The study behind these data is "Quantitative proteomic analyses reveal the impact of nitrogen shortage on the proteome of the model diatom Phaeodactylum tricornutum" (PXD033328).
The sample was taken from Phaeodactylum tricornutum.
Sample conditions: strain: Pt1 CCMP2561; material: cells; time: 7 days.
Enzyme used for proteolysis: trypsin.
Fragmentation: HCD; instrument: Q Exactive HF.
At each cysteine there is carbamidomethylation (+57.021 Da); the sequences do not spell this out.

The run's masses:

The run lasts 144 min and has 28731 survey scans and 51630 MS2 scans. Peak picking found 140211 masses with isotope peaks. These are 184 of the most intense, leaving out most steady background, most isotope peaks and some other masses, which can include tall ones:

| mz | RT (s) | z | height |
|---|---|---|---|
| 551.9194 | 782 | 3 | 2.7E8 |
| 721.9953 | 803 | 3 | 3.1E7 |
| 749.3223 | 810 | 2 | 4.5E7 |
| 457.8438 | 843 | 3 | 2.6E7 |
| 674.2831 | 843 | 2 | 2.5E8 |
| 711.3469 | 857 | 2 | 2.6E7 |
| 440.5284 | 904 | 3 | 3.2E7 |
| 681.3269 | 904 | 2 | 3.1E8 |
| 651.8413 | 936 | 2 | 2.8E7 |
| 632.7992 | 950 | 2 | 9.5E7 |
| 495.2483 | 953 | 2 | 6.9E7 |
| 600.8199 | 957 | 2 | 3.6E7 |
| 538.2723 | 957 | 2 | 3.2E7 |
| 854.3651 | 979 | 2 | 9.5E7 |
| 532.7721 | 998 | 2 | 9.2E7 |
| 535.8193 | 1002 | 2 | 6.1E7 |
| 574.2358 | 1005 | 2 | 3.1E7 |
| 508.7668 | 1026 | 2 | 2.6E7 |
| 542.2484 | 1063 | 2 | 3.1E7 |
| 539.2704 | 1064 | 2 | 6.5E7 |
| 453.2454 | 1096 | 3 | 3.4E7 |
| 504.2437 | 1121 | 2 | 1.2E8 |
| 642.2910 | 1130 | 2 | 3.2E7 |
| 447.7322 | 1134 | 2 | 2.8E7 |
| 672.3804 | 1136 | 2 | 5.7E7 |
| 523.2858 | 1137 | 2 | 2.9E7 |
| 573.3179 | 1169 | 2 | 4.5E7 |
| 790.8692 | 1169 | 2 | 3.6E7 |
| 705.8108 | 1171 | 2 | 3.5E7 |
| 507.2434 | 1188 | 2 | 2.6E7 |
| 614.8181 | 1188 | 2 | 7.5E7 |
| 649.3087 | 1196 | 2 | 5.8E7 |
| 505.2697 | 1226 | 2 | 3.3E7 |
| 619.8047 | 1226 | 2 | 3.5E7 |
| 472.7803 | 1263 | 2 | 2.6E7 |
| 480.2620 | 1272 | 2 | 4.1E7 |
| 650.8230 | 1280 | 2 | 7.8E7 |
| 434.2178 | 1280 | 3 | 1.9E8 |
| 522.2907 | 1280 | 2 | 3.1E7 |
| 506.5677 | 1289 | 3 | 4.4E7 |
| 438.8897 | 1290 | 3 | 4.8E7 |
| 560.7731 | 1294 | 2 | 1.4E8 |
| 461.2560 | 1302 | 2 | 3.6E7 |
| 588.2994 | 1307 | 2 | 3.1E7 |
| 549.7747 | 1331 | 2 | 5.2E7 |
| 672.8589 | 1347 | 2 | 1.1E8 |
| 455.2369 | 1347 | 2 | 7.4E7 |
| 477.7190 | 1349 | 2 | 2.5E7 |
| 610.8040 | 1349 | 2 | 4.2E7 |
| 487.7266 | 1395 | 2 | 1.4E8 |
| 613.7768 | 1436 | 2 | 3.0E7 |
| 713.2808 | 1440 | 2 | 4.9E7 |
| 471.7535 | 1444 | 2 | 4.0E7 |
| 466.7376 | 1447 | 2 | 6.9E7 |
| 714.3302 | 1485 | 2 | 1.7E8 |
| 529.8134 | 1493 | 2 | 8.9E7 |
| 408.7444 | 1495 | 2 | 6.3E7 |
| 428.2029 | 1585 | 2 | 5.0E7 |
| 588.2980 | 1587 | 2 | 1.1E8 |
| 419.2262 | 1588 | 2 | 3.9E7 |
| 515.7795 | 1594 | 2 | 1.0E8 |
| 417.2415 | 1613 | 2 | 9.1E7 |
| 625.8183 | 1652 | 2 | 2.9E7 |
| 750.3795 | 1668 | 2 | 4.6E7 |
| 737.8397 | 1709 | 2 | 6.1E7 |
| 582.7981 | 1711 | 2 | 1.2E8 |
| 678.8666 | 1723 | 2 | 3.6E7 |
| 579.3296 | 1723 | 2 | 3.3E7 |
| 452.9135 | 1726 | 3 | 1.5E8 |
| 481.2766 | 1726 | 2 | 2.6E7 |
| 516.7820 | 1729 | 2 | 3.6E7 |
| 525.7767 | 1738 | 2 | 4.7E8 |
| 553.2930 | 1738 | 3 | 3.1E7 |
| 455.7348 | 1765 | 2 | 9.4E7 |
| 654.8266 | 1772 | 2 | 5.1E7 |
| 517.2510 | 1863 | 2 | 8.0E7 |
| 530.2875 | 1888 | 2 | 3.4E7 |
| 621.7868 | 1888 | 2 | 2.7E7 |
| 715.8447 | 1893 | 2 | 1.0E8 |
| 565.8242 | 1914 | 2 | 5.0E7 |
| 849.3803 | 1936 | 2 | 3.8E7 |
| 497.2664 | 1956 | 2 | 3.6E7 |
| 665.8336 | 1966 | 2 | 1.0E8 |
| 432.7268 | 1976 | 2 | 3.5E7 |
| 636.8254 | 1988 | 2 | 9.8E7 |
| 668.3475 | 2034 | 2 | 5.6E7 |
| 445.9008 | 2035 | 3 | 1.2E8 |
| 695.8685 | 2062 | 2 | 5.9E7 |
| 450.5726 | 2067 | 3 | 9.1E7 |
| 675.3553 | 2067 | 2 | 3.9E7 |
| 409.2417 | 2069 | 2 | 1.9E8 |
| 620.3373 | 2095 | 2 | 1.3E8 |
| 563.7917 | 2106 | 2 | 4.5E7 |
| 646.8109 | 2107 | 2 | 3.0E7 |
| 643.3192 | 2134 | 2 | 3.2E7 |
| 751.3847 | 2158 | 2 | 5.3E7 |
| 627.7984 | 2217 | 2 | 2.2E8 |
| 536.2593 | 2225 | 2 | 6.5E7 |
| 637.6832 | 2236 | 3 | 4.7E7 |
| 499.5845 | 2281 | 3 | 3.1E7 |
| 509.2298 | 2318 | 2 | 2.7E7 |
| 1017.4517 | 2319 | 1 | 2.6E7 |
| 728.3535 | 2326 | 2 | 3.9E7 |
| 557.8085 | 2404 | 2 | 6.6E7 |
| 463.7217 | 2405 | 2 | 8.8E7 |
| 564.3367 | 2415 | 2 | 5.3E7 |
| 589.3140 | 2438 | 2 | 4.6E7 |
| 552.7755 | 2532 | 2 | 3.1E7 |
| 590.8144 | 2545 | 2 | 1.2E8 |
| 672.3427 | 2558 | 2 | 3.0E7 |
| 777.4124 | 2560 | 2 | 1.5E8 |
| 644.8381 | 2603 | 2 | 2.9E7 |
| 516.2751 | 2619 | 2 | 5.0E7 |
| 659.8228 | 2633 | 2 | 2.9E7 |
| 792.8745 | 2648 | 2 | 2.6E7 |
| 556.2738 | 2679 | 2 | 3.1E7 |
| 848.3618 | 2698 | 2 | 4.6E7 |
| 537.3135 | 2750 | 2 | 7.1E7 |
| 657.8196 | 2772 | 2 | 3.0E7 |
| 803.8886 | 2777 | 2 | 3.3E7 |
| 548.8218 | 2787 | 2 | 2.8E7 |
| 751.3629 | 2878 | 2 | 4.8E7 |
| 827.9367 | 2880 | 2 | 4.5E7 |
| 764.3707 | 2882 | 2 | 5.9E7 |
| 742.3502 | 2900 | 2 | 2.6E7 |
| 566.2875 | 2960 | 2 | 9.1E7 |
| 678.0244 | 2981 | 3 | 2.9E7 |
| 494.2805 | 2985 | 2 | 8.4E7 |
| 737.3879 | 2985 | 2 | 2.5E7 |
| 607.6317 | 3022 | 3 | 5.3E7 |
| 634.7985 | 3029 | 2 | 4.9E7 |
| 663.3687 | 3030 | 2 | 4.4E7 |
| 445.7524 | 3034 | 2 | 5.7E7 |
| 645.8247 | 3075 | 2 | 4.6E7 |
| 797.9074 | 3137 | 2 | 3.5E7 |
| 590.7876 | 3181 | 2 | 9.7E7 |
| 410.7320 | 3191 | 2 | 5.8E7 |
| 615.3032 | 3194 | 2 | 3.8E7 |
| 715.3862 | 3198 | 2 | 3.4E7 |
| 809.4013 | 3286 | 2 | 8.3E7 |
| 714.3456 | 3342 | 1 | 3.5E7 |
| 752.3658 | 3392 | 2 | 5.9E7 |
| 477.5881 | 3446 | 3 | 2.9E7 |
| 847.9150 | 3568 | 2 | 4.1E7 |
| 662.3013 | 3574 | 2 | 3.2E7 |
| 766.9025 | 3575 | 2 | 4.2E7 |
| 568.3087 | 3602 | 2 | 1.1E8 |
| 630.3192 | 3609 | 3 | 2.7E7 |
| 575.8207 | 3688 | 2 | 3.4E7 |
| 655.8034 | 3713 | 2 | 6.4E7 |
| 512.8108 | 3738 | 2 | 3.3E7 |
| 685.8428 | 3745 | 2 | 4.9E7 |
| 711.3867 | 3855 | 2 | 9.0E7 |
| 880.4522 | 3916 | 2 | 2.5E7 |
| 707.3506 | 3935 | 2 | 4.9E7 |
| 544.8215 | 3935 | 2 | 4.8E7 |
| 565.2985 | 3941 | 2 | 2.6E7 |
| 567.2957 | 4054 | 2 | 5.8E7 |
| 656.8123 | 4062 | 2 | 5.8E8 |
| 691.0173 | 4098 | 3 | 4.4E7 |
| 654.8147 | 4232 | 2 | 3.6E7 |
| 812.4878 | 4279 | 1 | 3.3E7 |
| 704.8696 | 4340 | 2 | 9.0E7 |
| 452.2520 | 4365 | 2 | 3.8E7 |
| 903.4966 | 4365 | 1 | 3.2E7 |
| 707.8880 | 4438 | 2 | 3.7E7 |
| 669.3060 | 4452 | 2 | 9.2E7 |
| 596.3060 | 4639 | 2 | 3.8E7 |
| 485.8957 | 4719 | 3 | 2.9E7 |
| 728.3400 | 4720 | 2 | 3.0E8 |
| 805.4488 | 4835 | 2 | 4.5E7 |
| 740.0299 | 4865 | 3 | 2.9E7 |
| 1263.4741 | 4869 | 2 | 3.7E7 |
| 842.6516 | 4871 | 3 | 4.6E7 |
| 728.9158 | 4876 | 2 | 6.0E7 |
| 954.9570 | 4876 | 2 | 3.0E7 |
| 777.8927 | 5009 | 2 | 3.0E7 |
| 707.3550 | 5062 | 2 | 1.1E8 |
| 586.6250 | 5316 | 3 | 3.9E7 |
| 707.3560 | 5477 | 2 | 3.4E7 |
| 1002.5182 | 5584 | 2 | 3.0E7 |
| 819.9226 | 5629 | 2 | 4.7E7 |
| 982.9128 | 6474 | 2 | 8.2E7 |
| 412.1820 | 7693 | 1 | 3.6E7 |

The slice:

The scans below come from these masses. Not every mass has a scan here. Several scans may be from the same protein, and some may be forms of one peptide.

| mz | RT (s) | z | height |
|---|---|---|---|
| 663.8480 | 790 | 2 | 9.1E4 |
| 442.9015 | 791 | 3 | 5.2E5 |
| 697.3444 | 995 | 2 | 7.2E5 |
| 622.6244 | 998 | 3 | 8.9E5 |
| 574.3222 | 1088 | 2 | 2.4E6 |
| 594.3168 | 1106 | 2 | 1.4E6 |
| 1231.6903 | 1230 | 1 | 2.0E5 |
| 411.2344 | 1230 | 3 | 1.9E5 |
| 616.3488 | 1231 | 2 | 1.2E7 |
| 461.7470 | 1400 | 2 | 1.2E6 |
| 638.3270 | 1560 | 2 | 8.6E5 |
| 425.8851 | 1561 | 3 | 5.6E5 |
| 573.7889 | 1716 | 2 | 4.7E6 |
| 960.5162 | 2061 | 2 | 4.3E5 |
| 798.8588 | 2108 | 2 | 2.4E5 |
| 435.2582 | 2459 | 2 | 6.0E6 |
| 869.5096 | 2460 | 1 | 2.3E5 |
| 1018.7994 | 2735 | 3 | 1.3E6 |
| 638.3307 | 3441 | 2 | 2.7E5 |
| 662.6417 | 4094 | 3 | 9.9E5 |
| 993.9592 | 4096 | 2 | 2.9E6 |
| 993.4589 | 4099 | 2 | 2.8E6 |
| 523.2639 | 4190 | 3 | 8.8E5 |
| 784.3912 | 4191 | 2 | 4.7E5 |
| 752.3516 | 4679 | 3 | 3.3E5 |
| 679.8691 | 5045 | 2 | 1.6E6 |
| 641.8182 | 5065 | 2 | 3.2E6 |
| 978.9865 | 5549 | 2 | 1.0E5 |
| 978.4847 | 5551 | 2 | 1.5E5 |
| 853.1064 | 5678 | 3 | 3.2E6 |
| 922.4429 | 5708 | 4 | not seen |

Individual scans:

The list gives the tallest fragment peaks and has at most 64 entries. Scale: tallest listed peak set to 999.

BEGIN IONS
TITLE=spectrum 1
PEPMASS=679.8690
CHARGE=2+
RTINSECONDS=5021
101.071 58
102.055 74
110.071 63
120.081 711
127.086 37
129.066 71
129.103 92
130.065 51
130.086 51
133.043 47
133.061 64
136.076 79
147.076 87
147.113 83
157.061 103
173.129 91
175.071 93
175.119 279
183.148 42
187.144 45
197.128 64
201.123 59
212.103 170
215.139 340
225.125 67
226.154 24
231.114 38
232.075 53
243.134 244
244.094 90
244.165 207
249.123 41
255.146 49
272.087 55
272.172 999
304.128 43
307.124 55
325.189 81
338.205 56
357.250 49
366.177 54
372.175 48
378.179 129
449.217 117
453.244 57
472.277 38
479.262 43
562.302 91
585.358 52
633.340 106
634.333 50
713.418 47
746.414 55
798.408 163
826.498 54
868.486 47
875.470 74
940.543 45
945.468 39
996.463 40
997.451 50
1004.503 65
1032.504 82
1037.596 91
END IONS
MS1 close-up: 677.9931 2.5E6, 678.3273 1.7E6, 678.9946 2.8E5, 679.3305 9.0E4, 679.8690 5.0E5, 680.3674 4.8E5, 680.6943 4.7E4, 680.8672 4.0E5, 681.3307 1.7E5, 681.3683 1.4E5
Proposed sequence: SSFPNLQIDLPK - 99%
Source protein: Uncharacterized protein (PHATRDRAFT_49618, B7GB85)
Labelled peaks: 101.071 (imm(Q)) | 120.081 (imm(F)) | 129.103 (y1-H2O) | 130.086 (y1-NH3) | 147.076 (a2) | 147.113 (y1) | 157.061 (b2-H2O) | 175.071 (b2) | 226.154 (y2-H2O) | 244.165 (y2) | 304.128 (b3-H2O) | 325.189 (int PNL) | 357.250 (y3) | 453.244 (int PNLQ) | 472.277 (y4) | 585.358 (y5) | 713.418 (y6) | 826.498 (y7) | 940.543 (y8) | 1037.596 (y9)
Probably co-isolated: ELLEELALACAK/2 at m/z 680.36, with 243.134 (b2) | 378.179 (y3) | 449.217 (y4) | 562.302 (y5) | 633.340 (y6) | 1004.503 (y9)

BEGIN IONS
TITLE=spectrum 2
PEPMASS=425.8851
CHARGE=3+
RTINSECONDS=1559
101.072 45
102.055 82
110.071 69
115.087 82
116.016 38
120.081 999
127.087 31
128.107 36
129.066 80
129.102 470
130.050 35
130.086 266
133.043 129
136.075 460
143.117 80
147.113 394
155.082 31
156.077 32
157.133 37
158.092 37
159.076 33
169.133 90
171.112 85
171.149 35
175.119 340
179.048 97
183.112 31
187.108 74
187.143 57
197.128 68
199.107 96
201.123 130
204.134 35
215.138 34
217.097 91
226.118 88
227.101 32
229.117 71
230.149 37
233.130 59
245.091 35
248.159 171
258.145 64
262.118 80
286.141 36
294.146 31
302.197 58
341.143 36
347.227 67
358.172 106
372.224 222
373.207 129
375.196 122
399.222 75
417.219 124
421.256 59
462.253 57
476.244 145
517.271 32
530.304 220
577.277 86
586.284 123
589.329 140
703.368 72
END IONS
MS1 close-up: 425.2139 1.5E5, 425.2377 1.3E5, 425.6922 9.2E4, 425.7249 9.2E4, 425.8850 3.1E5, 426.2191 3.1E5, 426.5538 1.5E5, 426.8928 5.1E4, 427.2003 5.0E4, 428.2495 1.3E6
Proposed sequence: KNDIDIDDVTK - 99%
Source protein: Uncharacterized protein (PHATRDRAFT_49618, B7GB85)
Labelled peaks: 129.102 (y1-H2O) | 130.086 (y1-NH3) | 147.113 (y1) | 226.118 (b2-NH3) | 230.149 (y2-H2O) | 248.159 (y2) | 341.143 (b3-NH3) | 347.227 (y3) | 358.172 (b3) | 462.253 (y4) | 577.277 (y5) | 586.284 (b5)
Probably co-isolated: FNITAER/2 at m/z 425.72, with 175.119 (y1) | 262.118 (b2) | 375.196 (y3) | 476.244 (y4) | 589.329 (y5) | 703.368 (y6)

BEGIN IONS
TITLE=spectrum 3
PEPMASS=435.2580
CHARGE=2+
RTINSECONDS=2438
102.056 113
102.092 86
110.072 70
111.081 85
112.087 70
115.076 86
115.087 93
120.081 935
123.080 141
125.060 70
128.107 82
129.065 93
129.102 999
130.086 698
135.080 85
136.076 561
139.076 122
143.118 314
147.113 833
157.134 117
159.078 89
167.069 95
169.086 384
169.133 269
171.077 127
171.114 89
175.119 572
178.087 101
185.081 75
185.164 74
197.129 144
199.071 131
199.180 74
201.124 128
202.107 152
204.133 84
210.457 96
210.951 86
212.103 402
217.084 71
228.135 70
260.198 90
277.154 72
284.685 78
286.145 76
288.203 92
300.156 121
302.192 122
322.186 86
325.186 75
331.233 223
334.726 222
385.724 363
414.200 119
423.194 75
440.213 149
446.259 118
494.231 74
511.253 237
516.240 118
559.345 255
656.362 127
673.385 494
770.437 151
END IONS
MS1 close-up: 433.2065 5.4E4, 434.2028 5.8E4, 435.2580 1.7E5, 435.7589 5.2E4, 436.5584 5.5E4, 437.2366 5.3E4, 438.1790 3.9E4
Proposed sequence: VPNLDALK - 99%
Source protein: Uncharacterized protein (PHATRDRAFT_49618, B7GB85)
Labelled peaks: 129.102 (y1-H2O) | 130.086 (y1-NH3) | 147.113 (y1) | 169.133 (a2) | 197.129 (b2) | 260.198 (y2) | 300.156 (int LDA) | 325.186 (int PNL) | 331.233 (y3) | 385.724 (y7++) | 414.200 (int NLDA) | 440.213 (int PNLD) | 446.259 (y4) | 511.253 (int PNLDA) | 559.345 (y5) | 656.362 (y6-NH3) | 673.385 (y6) | 770.437 (y7)

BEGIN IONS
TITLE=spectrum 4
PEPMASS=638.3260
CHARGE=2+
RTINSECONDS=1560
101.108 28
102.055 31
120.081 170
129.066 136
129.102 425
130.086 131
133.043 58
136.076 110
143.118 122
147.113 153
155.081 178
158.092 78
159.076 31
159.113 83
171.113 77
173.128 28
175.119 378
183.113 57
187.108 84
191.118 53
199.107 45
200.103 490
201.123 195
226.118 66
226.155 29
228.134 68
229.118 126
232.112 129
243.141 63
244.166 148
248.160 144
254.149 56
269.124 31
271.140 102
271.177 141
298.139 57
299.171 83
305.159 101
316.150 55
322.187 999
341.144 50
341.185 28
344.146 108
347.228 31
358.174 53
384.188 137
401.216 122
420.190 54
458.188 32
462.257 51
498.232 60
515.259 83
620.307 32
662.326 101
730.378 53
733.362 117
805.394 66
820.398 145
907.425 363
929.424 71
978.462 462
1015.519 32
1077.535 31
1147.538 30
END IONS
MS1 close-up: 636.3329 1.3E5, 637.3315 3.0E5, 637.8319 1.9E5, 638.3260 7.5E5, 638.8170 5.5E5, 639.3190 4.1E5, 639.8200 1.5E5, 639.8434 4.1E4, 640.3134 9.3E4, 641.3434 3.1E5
Same neutral mass as scan 2, at another charge and at about the same time. Recurring here: that scan's b3, y1, y2, y3 and y4.
Proposed sequence: KNDIDIDDVTK - 90%
Source protein: Uncharacterized protein (PHATRDRAFT_49618, B7GB85)
Labelled peaks: 101.108 (a1) | 129.102 (y1-H2O) | 130.086 (y1-NH3) | 147.113 (y1) | 226.118 (b2-NH3) | 243.141 (b2) | 248.160 (y2) | 341.144 (b3-NH3) | 341.185 (b6-H2O++) | 347.228 (y3) | 358.174 (b3) | 462.257 (y4) | 805.394 (y7) | 929.424 (b8) | 1147.538 (y10)

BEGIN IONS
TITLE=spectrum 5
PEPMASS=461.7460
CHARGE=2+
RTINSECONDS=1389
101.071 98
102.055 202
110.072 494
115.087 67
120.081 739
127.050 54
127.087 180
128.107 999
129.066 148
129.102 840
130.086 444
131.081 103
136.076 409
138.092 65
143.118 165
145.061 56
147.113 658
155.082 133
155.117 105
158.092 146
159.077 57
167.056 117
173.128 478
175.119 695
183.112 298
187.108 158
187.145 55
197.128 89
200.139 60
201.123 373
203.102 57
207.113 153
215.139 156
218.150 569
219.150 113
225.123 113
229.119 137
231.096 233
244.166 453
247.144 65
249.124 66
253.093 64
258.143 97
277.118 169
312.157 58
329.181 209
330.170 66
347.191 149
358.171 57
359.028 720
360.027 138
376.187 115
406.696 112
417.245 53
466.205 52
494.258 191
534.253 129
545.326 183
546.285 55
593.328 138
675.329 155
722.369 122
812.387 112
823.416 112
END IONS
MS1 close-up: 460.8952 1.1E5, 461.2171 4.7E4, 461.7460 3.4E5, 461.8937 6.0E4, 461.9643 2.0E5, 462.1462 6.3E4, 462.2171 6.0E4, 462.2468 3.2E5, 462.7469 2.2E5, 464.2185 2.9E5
Proposed sequence: VTEVFEAK - 99%
Source protein: Uncharacterized protein (PHATRDRAFT_49618, B7GB85)
Labelled peaks: 102.055 (imm(E)) | 120.081 (imm(F)) | 129.102 (y1-H2O) | 130.086 (y1-NH3) | 147.113 (y1) | 173.128 (a2) | 183.112 (b2-H2O) | 200.139 (y2-H2O) | 201.123 (b2) | 218.150 (y2) | 312.157 (b3-H2O) | 329.181 (y3-H2O) | 330.170 (b3) | 347.191 (y3) | 376.187 (int EVF) | 494.258 (y4) | 593.328 (y5) | 722.369 (y6) | 823.416 (y7)

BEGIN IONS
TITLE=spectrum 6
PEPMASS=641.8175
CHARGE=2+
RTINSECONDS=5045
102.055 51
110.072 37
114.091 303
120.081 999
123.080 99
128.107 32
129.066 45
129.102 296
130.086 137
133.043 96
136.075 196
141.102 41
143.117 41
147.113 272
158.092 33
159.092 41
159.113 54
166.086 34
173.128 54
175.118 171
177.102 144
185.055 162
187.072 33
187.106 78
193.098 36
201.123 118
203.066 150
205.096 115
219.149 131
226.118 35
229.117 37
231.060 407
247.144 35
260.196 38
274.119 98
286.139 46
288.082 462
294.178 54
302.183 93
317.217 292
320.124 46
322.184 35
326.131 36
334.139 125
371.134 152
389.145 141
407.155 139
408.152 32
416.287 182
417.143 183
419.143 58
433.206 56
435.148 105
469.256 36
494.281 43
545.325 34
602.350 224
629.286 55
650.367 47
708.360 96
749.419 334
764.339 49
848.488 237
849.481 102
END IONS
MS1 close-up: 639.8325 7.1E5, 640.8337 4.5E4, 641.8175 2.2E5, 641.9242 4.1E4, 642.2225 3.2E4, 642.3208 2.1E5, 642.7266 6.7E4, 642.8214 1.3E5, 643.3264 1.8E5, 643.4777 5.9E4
Proposed sequence: DDGFVFGEVGLK - 99%
Source protein: Uncharacterized protein (PHATRDRAFT_49618, B7GB85)
Labelled peaks: 102.055 (imm(E)) | 120.081 (imm(F)) | 129.102 (y1-H2O) | 130.086 (y1-NH3) | 147.113 (y1) | 177.102 (int GF-CO) | 187.072 (int GE) | 201.123 (int EV-CO) | 203.066 (a2) | 205.096 (int GF) | 219.149 (int FV-CO) | 229.117 (int EV) | 231.060 (b2) | 247.144 (int FV) | 260.196 (y2) | 286.139 (int GEV) | 288.082 (b3) | 317.217 (y3) | 320.124 (int DGF) | 334.139 (int FGE) | 407.155 (a4) | 416.287 (y4) | 417.143 (b4-H2O) | 433.206 (int VFGE) | 435.148 (b4) | 545.325 (y5) | 602.350 (y6) | 749.419 (y7) | 848.488 (y8)

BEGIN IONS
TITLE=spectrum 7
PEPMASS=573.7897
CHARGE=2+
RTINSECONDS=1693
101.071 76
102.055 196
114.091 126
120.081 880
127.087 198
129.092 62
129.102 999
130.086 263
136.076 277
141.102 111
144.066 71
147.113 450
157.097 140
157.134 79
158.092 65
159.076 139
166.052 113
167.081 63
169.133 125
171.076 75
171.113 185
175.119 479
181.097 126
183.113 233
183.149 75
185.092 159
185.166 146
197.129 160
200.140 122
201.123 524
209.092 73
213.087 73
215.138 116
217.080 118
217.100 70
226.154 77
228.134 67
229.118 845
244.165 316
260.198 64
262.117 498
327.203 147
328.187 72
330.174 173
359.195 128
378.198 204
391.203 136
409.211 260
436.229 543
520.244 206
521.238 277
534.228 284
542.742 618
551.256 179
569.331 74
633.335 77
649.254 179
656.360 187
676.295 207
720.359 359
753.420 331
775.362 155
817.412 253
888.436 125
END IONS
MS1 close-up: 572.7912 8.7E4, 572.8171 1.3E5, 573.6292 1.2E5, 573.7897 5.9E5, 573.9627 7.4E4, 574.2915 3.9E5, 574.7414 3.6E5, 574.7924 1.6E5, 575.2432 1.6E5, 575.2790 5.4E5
Proposed sequence: IDTPSIEM(+15.99)PK - 99%
Source protein: Uncharacterized protein (PHATRDRAFT_49618, B7GB85)
Labelled peaks: 102.055 (imm(E)) | 129.102 (y1-H2O) | 130.086 (y1-NH3) | 147.113 (y1) | 201.123 (a2) | 226.154 (y2-H2O) | 229.118 (b2) | 244.165 (y2) | 327.203 (y3-CH4SO) | 391.203 (y3) | 409.211 (y7++) | 520.244 (y4) | 569.331 (y5-CH4SO) | 656.360 (y6-CH4SO) | 720.359 (y6) | 817.412 (y7)

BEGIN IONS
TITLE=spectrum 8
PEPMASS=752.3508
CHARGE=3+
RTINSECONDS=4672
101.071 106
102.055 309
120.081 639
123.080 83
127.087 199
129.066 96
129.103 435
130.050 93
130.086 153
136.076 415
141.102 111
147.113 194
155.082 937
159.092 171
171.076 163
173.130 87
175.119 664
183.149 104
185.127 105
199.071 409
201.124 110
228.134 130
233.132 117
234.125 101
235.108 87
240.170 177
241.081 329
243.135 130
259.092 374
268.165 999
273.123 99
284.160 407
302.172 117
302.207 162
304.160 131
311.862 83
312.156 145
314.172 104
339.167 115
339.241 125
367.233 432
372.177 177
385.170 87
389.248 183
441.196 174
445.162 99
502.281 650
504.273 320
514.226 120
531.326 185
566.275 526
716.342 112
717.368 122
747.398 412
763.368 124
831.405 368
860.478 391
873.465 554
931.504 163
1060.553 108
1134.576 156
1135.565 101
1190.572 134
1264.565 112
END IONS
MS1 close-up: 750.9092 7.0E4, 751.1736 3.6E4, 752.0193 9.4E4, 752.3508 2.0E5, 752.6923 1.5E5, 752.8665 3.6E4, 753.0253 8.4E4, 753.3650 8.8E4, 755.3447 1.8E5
Proposed sequence: not identified

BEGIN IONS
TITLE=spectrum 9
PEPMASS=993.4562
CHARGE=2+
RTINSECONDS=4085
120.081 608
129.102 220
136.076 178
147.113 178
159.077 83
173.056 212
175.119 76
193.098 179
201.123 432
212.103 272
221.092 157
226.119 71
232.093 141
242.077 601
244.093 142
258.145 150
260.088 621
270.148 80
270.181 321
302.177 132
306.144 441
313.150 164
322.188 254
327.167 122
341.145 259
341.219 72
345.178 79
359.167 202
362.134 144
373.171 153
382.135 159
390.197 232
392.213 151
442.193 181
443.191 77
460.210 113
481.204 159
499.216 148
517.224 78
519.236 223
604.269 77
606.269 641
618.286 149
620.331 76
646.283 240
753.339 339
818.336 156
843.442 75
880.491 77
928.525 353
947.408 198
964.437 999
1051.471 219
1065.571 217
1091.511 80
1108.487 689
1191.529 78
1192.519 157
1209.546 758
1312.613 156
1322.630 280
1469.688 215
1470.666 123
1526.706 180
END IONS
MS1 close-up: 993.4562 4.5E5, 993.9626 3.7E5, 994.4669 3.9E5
Proposed sequence: DGSVTGFITGSPNFSENEK - 99%
Source protein: Uncharacterized protein (PHATRDRAFT_49618, B7GB85)
Labelled peaks: 120.081 (imm(F)) | 129.102 (y1-H2O) | 147.113 (y1) | 159.077 (int TG) | 173.056 (b2) | 201.123 (int VT) | 212.103 (int PN) | 232.093 (a3) | 242.077 (b3-H2O) | 244.093 (int EN) | 258.145 (y2-H2O) | 260.088 (b3) | 306.144 (int TGF) | 341.145 (b4-H2O) | 345.178 (int GSVT) | 373.171 (y3-NH3) | 390.197 (y3) | 442.193 (b5-H2O) | 460.210 (b5) | 499.216 (b6-H2O) | 517.224 (b6) | 519.236 (y4) | 606.269 (y5) | 646.283 (b7-H2O) | 753.339 (y6) | 947.408 (y8-NH3) | 964.437 (y8) | 1051.471 (y9) | 1108.487 (y10) | 1191.529 (y11-H2O) | 1192.519 (y11-NH3) | 1209.546 (y11) | 1322.630 (y12) | 1469.688 (y13) | 1526.706 (y14)

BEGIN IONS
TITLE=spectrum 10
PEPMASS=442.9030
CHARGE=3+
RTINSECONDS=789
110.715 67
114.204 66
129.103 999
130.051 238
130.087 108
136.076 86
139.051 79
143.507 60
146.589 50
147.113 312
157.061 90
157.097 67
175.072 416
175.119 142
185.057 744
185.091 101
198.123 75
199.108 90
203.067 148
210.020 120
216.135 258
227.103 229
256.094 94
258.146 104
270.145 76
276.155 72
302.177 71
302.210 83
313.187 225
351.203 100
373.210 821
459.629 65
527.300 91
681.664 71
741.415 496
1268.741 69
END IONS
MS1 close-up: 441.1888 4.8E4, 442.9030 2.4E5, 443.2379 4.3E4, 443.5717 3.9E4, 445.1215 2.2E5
Proposed sequence: DSAPSKPATVPEK - 95%
Source protein: Uncharacterized protein (PHATRDRAFT_49618, B7GB85)
Labelled peaks: 129.103 (y1-H2O) | 130.087 (y1-NH3) | 147.113 (y1) | 157.097 (int PS-CO) | 175.072 (a2) | 185.057 (b2-H2O) | 185.091 (int PS) | 198.123 (int SK-H2O) | 199.108 (int PE-CO) | 203.067 (b2) | 216.135 (int SK) | 227.103 (int PE) | 256.094 (b3-H2O) | 258.146 (y2-H2O) | 270.145 (int PAT) | 276.155 (y2) | 313.187 (int PSK) | 373.210 (y3) | 527.300 (y10++) | 741.415 (y7)

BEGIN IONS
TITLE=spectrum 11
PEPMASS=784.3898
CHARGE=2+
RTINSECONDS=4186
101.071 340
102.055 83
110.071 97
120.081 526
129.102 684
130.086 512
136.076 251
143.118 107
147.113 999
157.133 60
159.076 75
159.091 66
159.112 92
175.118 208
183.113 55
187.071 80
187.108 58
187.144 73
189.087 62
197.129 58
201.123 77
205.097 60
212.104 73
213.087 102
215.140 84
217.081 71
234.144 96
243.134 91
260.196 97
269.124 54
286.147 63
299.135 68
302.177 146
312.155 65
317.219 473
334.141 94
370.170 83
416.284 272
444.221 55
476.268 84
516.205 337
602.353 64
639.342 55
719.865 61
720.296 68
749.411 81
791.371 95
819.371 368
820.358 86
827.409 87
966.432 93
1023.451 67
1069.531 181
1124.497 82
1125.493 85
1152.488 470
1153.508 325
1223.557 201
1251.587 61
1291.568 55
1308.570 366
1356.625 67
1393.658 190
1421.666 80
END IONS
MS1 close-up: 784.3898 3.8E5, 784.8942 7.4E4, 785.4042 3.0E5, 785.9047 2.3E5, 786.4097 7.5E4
Compared with scan 6, this peptide measures about 285.14 Da heavier. The peaks in common include scan 6's y1, y2, y3, y4, y6 and y7. Shifted by that mass: that scan's b2 to 516.205 (b4 here), b4 to 720.296 (b6 here).
Proposed sequence: ERDDGFVFGEVGLK - 99%
Source protein: Uncharacterized protein (PHATRDRAFT_49618, B7GB85)
Labelled peaks: 102.055 (a1) | 120.081 (imm(F)) | 129.102 (y1-H2O) | 130.086 (y1-NH3) | 147.113 (y1) | 159.076 (int GE-CO) | 187.071 (int GE) | 205.097 (int GF) | 260.196 (y2) | 269.124 (b2-NH3) | 286.147 (b2) | 317.219 (y3) | 334.141 (int FGE) | 416.284 (y4) | 516.205 (b4) | 602.353 (y6) | 719.865 (y13++) | 720.296 (b6) | 749.411 (y7) | 791.371 (a7) | 819.371 (b7) | 966.432 (b8) | 1023.451 (b9) | 1124.497 (a10) | 1125.493 (a10 M+1) | 1152.488 (b10) | 1251.587 (b11) | 1291.568 (b12-NH3) | 1308.570 (b12) | 1421.666 (b13)

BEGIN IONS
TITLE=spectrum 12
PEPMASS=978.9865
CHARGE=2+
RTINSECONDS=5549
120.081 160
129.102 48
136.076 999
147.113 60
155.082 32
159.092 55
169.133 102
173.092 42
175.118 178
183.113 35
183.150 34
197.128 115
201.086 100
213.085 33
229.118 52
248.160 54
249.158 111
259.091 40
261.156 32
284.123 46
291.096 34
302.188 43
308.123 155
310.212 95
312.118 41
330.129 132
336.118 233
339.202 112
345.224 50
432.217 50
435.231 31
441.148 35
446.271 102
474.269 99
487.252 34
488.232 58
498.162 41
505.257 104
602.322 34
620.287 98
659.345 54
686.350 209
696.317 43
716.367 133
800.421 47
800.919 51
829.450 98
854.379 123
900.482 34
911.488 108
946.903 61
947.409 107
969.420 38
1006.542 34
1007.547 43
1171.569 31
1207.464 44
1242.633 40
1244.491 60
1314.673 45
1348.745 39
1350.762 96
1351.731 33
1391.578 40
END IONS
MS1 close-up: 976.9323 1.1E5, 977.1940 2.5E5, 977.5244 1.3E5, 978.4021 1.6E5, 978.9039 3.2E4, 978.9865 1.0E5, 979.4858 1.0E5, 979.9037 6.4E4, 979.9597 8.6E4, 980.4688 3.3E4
Proposed sequence: EAEEALAAAEAALGGGLGNNK with an M+1 precursor - 99%
Source protein: Uncharacterized protein (PHATRDRAFT_49618, B7GB85)
Labelled peaks: 129.102 (y1-H2O) | 147.113 (y1) | 173.092 (a2) | 201.086 (b2) | 261.156 (y2) | 312.118 (b3-H2O) | 330.129 (b3) | 432.217 (y4) | 602.322 (y6) | 659.345 (y7) | 696.317 (b7-H2O) | 716.367 (y8) | 829.450 (y9) | 900.482 (y10) | 1242.633 (y14)

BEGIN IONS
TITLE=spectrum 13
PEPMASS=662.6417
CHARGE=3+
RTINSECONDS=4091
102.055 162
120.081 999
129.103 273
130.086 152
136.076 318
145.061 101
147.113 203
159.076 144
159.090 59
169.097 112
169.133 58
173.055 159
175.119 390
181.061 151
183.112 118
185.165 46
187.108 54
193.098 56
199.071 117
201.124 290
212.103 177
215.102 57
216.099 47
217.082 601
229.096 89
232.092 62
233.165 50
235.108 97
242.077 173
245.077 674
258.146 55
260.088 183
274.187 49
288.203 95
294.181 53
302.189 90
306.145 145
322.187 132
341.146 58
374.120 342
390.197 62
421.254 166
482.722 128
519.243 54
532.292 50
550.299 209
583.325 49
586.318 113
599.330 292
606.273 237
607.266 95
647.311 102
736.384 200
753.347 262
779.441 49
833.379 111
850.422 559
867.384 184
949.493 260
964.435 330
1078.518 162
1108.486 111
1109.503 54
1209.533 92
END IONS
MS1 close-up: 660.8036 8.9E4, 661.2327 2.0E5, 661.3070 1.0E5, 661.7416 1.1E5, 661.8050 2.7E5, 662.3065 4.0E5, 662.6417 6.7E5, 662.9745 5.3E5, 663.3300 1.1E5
The same neutral mass as scan 9, at another charge and at about the same time. Shared peaks include scan 9's y1, y3, y4, y5, y6, y8, y10 and y11.
Proposed sequence: DGSVTGFITGSPNFSENEK - 99%
Source protein: Uncharacterized protein (PHATRDRAFT_49618, B7GB85)
Labelled peaks: 102.055 (imm(E)) | 120.081 (imm(F)) | 129.103 (y1-H2O) | 130.086 (y1-NH3) | 145.061 (a2) | 147.113 (y1) | 173.055 (b2) | 232.092 (a3) | 242.077 (b3-H2O) | 258.146 (y2-H2O) | 260.088 (b3) | 306.145 (int TGF) | 341.146 (b4-H2O) | 390.197 (y3) | 482.722 (y8++) | 519.243 (y4) | 606.273 (y5) | 753.347 (y6) | 867.384 (y7) | 964.435 (y8) | 1108.486 (y10) | 1209.533 (y11)
Probably co-isolated: DEEVNWEFVR/2 at m/z 661.81, with 175.119 (y1) | 245.077 (b2) | 274.187 (y2) | 374.120 (b3) | 421.254 (y3) | 550.299 (y4) | 850.422 (y6) | 949.493 (y7)

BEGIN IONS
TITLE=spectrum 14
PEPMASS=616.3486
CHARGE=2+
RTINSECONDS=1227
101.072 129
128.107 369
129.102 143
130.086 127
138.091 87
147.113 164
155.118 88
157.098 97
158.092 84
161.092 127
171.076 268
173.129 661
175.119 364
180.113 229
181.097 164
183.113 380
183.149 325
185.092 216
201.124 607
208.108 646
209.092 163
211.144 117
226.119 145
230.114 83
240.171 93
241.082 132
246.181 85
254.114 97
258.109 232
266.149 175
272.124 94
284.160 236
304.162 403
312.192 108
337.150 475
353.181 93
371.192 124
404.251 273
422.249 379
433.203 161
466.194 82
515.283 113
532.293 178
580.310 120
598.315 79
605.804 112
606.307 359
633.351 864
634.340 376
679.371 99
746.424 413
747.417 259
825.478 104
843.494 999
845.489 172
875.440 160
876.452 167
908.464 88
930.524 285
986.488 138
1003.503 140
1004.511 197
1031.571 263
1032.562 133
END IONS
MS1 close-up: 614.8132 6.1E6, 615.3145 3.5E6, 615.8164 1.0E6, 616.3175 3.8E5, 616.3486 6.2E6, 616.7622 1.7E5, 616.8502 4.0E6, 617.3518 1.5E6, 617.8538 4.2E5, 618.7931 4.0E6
Proposed sequence: VTTSPITQGTVK - 99%
Source protein: Uncharacterized protein (PHATRDRAFT_49618, B7GB85)
Labelled peaks: 101.072 (imm(Q)) | 129.102 (y1-H2O) | 130.086 (y1-NH3) | 147.113 (y1) | 173.129 (a2) | 183.113 (b2-H2O) | 201.124 (b2) | 246.181 (y2) | 284.160 (b3-H2O) | 312.192 (int PIT) | 371.192 (b4-H2O) | 404.251 (y4) | 422.249 (y8++) | 515.283 (y5-NH3) | 633.351 (y6) | 825.478 (y8-H2O) | 843.494 (y8) | 930.524 (y9) | 1031.571 (y10)

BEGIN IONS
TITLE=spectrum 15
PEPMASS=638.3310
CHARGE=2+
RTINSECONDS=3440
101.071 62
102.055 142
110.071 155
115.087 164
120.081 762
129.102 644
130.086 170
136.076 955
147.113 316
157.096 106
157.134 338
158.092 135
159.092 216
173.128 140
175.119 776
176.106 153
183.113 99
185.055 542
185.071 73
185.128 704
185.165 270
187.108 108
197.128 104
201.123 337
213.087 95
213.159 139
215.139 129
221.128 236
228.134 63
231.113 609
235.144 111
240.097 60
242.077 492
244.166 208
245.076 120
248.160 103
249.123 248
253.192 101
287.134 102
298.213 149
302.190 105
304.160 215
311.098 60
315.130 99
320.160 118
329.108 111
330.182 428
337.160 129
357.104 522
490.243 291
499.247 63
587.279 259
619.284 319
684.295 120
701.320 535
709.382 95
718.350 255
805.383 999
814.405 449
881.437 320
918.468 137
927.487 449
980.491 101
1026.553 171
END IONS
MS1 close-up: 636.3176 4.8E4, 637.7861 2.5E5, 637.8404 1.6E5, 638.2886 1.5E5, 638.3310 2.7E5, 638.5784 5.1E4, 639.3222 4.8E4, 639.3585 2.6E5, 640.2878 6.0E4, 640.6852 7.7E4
The same precursor as scan 4, but 31 min later. The peaks in common include that scan's y1, y2 and y7.
Proposed sequence: KNDIDIDDVTK - 90%
Source protein: Uncharacterized protein (PHATRDRAFT_49618, B7GB85)
Labelled peaks: 129.102 (y1-H2O) | 130.086 (y1-NH3) | 147.113 (y1) | 248.160 (y2) | 330.182 (a3) | 805.383 (y7) | 814.405 (b7) | 918.468 (y8)

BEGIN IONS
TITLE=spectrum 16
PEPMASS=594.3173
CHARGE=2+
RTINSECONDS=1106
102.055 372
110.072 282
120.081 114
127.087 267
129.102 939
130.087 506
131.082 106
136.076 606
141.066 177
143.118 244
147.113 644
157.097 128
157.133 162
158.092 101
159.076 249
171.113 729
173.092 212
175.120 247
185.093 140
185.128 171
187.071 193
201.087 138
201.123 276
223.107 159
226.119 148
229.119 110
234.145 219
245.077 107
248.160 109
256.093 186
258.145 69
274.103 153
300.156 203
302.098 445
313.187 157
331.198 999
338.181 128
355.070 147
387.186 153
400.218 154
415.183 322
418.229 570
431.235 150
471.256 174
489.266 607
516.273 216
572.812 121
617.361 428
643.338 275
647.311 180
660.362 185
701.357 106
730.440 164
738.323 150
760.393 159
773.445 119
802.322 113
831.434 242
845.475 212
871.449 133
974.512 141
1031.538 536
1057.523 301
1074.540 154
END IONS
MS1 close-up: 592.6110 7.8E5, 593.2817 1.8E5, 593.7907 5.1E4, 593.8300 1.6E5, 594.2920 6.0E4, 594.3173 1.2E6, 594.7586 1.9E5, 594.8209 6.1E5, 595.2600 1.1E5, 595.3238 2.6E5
Proposed sequence: (+43.01)-IGEDIKASPSK - 70%; or IGEDIK(+43.01)ASPSK - 20%
Positional isomers that this scan does not fully resolve.
Source protein: Uncharacterized protein (PHATRDRAFT_49618, B7GB85)
Labelled peaks for the first candidate: 102.055 (imm(E)) | 129.102 (a1) | 130.087 (y1-NH3) | 131.082 (int AS-CO) | 141.066 (int AS-H2O) | 147.113 (y1) | 157.097 (b1) | 159.076 (int AS) | 185.093 (int SP) | 187.071 (int GE) | 201.123 (int DI-CO) | 229.119 (int DI) | 234.145 (y2) | 245.077 (int ED) | 302.098 (int GED) | 313.187 (y3-H2O) | 331.198 (y3) | 400.218 (y4-H2O) | 415.183 (int GEDI) | 418.229 (y4) | 471.256 (y5-H2O) | 489.266 (y5) | 516.273 (y10++) | 617.361 (y6) | 730.440 (y7) | 845.475 (y8) | 974.512 (y9) | 1031.538 (y10)

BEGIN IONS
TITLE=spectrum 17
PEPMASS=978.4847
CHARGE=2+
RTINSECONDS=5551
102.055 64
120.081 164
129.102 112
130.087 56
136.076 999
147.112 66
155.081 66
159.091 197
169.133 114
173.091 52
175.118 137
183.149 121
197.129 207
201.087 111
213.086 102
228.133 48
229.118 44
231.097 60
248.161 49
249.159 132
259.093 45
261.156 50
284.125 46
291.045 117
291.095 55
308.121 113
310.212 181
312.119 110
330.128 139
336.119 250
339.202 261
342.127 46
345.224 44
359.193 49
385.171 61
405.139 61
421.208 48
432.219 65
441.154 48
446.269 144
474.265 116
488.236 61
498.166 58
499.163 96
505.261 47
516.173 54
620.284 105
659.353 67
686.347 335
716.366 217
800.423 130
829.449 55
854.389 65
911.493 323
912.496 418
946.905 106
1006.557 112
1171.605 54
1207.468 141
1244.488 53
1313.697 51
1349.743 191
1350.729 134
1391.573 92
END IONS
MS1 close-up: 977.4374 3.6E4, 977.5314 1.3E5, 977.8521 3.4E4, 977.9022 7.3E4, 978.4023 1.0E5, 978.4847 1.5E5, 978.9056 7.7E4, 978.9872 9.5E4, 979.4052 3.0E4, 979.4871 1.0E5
Proposed sequence: EAEEALAAAEAALGGGLGNNK - 99%
Source protein: Uncharacterized protein (PHATRDRAFT_49618, B7GB85)
Labelled peaks: 102.055 (a1) | 129.102 (y1-H2O) | 130.087 (y1-NH3) | 147.112 (y1) | 173.091 (a2) | 201.087 (b2) | 261.156 (y2) | 312.119 (b3-H2O) | 330.128 (b3) | 432.219 (y4) | 659.353 (y7) | 716.366 (y8) | 829.449 (y9) | 1171.605 (y13)

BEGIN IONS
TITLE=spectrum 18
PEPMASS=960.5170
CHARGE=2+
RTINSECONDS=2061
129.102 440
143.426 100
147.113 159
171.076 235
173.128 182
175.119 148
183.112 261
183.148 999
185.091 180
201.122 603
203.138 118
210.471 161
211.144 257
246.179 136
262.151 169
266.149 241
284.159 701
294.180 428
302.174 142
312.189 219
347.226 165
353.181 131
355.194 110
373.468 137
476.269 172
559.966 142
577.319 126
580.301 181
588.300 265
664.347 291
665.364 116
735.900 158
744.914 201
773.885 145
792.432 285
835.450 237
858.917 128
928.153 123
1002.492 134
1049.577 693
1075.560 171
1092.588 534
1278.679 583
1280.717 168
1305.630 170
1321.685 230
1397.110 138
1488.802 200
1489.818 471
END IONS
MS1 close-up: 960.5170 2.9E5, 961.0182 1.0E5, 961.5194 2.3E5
Proposed sequence: none found

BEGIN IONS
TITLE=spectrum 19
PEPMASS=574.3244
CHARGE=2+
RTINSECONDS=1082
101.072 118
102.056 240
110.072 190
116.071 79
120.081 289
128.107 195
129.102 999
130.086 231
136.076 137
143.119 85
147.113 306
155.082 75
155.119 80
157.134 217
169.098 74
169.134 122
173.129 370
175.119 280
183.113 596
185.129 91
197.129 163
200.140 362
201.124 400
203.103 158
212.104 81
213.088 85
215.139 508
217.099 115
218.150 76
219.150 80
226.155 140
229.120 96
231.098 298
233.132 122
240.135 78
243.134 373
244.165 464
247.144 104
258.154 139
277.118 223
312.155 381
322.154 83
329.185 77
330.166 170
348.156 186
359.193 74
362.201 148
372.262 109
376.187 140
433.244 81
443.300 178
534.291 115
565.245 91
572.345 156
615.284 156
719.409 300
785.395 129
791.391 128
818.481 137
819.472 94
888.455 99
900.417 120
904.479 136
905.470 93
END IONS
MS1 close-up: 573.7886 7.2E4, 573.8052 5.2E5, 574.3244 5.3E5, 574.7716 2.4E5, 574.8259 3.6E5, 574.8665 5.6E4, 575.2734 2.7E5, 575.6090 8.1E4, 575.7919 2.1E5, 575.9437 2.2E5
Compared with scan 5, this peptide measures about 225.16 Da heavier. Recurring here: that scan's b2, b3 and y1. Moved by the same mass: scan 5's y2 to 443.300 (y4 here), y3 to 572.345 (y5 here), y4 to 719.409 (y6 here), y5 to 818.481 (y7 here).
Proposed sequence: VTEVFEAKPK - 99%
Source protein: Uncharacterized protein (PHATRDRAFT_49618, B7GB85)
Labelled peaks: 102.056 (imm(E)) | 120.081 (imm(F)) | 129.102 (y1-H2O) | 130.086 (y1-NH3) | 147.113 (y1) | 173.129 (a2) | 183.113 (b2-H2O) | 201.124 (b2) | 226.155 (y2-H2O) | 244.165 (y2) | 312.155 (b3-H2O) | 329.185 (int EAK) | 330.166 (b3) | 348.156 (int FEA) | 372.262 (y3) | 376.187 (int EVF) | 443.300 (y4) | 572.345 (y5) | 719.409 (y6) | 818.481 (y7) | 904.479 (b8)
Probably co-isolated: IELEQTASQK/2 at m/z 573.80, with 243.134 (b2) | 362.201 (y3) | 433.244 (y4) | 534.291 (y5) | 791.391 (y7)

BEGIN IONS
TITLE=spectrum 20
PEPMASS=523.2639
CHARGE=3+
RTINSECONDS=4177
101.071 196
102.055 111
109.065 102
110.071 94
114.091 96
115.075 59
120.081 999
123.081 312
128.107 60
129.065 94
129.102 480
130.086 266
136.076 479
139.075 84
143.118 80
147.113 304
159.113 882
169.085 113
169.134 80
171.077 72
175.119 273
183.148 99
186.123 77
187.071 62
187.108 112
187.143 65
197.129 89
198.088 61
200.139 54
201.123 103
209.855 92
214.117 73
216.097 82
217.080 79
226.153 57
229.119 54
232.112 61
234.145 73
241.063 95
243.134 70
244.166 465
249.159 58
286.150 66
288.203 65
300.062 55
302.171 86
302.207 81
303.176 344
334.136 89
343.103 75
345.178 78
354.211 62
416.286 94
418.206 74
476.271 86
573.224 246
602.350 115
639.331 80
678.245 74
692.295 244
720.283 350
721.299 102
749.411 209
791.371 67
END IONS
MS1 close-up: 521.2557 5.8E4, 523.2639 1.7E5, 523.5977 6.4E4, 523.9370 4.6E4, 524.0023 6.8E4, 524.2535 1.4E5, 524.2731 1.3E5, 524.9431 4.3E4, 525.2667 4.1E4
Same neutral mass as scan 11, at another charge and at about the same time. Shared peaks include scan 11's b2, y1, y4, y6 and y7.
Proposed sequence: ERDDGFVFGEVGLK - 99%
Source protein: Uncharacterized protein (PHATRDRAFT_49618, B7GB85)
Labelled peaks: 102.055 (a1) | 120.081 (imm(F)) | 129.102 (y1-H2O) | 130.086 (y1-NH3) | 147.113 (y1) | 159.113 (y3++) | 286.150 (b2) | 416.286 (y4) | 573.224 (b5) | 602.350 (y6) | 749.411 (y7)

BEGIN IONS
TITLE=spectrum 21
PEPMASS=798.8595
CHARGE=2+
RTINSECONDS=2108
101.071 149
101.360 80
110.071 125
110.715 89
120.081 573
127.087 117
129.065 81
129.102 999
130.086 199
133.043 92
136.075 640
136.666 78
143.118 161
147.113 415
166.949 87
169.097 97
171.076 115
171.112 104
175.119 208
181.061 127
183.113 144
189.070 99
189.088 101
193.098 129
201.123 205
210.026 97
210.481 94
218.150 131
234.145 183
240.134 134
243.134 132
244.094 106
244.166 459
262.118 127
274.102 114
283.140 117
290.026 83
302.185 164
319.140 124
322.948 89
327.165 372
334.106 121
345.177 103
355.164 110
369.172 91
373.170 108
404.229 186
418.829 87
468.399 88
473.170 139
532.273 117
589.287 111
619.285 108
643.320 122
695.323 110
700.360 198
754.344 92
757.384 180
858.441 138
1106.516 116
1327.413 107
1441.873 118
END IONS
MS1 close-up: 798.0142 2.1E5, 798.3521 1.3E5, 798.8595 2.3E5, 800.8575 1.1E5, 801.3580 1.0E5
Proposed sequence: GGFGLCM(+15.99)TGPAAENAK - 99%
Source protein: Uncharacterized protein (PTTT1_LOCUS53297, A0A8J9XAC6)
Labelled peaks: 120.081 (imm(F)) | 129.102 (y1-H2O) | 130.086 (y1-NH3) | 133.043 (imm(C(cam))) | 147.113 (y1) | 201.123 (y2-NH3) | 218.150 (y2) | 240.134 (int PAA) | 262.118 (b3) | 319.140 (b4) | 327.165 (int TGPA) | 532.273 (y5) | 700.360 (y7) | 757.384 (y8)

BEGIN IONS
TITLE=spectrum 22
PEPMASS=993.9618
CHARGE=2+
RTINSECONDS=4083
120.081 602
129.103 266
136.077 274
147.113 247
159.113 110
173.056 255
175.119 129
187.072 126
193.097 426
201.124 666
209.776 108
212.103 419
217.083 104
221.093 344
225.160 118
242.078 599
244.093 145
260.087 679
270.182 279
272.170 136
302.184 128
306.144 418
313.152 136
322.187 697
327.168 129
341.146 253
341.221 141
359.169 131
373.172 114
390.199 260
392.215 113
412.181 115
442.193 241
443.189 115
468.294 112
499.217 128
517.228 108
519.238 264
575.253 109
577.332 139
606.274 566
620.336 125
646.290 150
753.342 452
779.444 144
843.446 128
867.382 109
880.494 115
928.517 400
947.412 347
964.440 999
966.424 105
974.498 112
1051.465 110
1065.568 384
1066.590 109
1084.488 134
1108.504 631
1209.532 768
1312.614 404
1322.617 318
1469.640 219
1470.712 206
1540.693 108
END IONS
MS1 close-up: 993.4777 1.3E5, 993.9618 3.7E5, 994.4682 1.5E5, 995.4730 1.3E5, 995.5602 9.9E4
Proposed sequence: DGSVTGFITGSPNFSENEK with an M+1 precursor - 99%
Source protein: Uncharacterized protein (PHATRDRAFT_49618, B7GB85)
Labelled peaks: 120.081 (imm(F)) | 129.103 (y1-H2O) | 147.113 (y1) | 173.056 (b2) | 201.124 (int VT) | 212.103 (int PN) | 217.083 (int SE) | 242.078 (b3-H2O) | 244.093 (int EN) | 260.087 (b3) | 306.144 (int TGF) | 341.146 (b4-H2O) | 359.169 (int PNF) | 373.172 (y3-NH3) | 390.199 (y3) | 442.193 (b5-H2O) | 499.217 (b6-H2O) | 517.228 (b6) | 519.238 (y4) | 606.274 (y5) | 646.290 (b7-H2O) | 753.342 (y6) | 867.382 (y7) | 947.412 (y8-NH3) | 964.440 (y8) | 1051.465 (y9) | 1108.504 (y10) | 1209.532 (y11) | 1322.617 (y12)

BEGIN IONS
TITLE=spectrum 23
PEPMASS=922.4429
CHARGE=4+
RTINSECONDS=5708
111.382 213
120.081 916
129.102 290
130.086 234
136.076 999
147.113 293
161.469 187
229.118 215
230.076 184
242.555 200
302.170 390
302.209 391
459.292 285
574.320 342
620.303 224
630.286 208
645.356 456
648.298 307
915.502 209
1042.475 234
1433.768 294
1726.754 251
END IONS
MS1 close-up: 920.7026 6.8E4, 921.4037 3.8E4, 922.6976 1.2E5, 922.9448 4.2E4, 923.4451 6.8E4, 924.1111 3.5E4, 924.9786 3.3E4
Proposed sequence: DGGITGFIYGSPNFDDGDRVETTAIATGDVAN(+0.98)GGVVK - 60%
Source protein: Uncharacterized protein (PHATRDRAFT_49618, B7GB85), if the peptide is right
Labelled peaks: 120.081 (imm(F)) | 129.102 (y1-H2O) | 130.086 (y1-NH3) | 136.076 (imm(Y)) | 147.113 (y1) | 229.118 (int VE) | 230.076 (b3) | 459.292 (y5) | 574.320 (y6) | 620.303 (a7) | 630.286 (b7-H2O) | 645.356 (y7) | 648.298 (b7) | 1042.475 (b20++)

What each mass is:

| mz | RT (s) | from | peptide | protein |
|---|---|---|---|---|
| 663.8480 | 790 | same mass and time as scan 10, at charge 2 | DSAPSKPATVPEK | Uncharacterized protein (B7GB85) |
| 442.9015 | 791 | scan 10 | DSAPSKPATVPEK | Uncharacterized protein (B7GB85) |
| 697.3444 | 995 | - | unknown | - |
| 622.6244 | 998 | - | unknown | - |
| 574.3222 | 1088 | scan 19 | VTEVFEAKPK | Uncharacterized protein (B7GB85) |
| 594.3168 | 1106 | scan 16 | (+43.01)-IGEDIKASPSK (site uncertain) | Uncharacterized protein (B7GB85) |
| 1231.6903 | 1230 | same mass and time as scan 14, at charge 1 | VTTSPITQGTVK | Uncharacterized protein (B7GB85) |
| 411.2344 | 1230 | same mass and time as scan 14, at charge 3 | VTTSPITQGTVK | Uncharacterized protein (B7GB85) |
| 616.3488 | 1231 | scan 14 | VTTSPITQGTVK | Uncharacterized protein (B7GB85) |
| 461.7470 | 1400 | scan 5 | VTEVFEAK | Uncharacterized protein (B7GB85) |
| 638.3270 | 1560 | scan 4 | KNDIDIDDVTK | Uncharacterized protein (B7GB85) |
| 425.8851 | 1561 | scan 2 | KNDIDIDDVTK | Uncharacterized protein (B7GB85) |
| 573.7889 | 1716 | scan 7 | IDTPSIEM(+15.99)PK | Uncharacterized protein (B7GB85) |
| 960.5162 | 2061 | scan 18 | unknown | - |
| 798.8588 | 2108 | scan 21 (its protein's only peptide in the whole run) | GGFGLCM(+15.99)TGPAAENAK | Uncharacterized protein (A0A8J9XAC6) (rests on one peptide) |
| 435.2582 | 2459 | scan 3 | VPNLDALK | Uncharacterized protein (B7GB85) |
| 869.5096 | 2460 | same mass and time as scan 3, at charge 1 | VPNLDALK | Uncharacterized protein (B7GB85) |
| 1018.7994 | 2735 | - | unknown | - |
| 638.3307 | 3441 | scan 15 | KNDIDIDDVTK | Uncharacterized protein (B7GB85) |
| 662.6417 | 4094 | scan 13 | DGSVTGFITGSPNFSENEK | Uncharacterized protein (B7GB85) |
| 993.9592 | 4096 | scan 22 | DGSVTGFITGSPNFSENEK with an M+1 precursor | Uncharacterized protein (B7GB85) |
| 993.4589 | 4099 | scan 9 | DGSVTGFITGSPNFSENEK | Uncharacterized protein (B7GB85) |
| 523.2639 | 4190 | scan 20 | ERDDGFVFGEVGLK | Uncharacterized protein (B7GB85) |
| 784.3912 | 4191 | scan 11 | ERDDGFVFGEVGLK | Uncharacterized protein (B7GB85) |
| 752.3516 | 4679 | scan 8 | unknown | - |
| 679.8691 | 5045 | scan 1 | SSFPNLQIDLPK | Uncharacterized protein (B7GB85) |
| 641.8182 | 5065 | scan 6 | DDGFVFGEVGLK | Uncharacterized protein (B7GB85) |
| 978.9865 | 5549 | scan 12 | EAEEALAAAEAALGGGLGNNK with an M+1 precursor | Uncharacterized protein (B7GB85) |
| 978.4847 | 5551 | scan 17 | EAEEALAAAEAALGGGLGNNK | Uncharacterized protein (B7GB85) |
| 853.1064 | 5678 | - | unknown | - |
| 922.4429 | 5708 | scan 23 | DGGITGFIYGSPNFDDGDRVETTAIATGDVAN(+0.98)GGVVK (uncertain) | Uncharacterized protein (B7GB85), if the peptide is right |

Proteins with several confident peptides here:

- Scans 1, 2, 3, 4, 5, 6, 7, 9, 10, 11, 12, 13, 14, 15, 16, 17, 19, 20 and 22: 13 peptides of Uncharacterized protein (PHATRDRAFT_49618, B7GB85). These scans cover residues 56-87, 367-377, 386-395, 414-425, 433-450, 457-470, 480-492 and 912-942 of its 958 residues. Scan 23 may belong here too.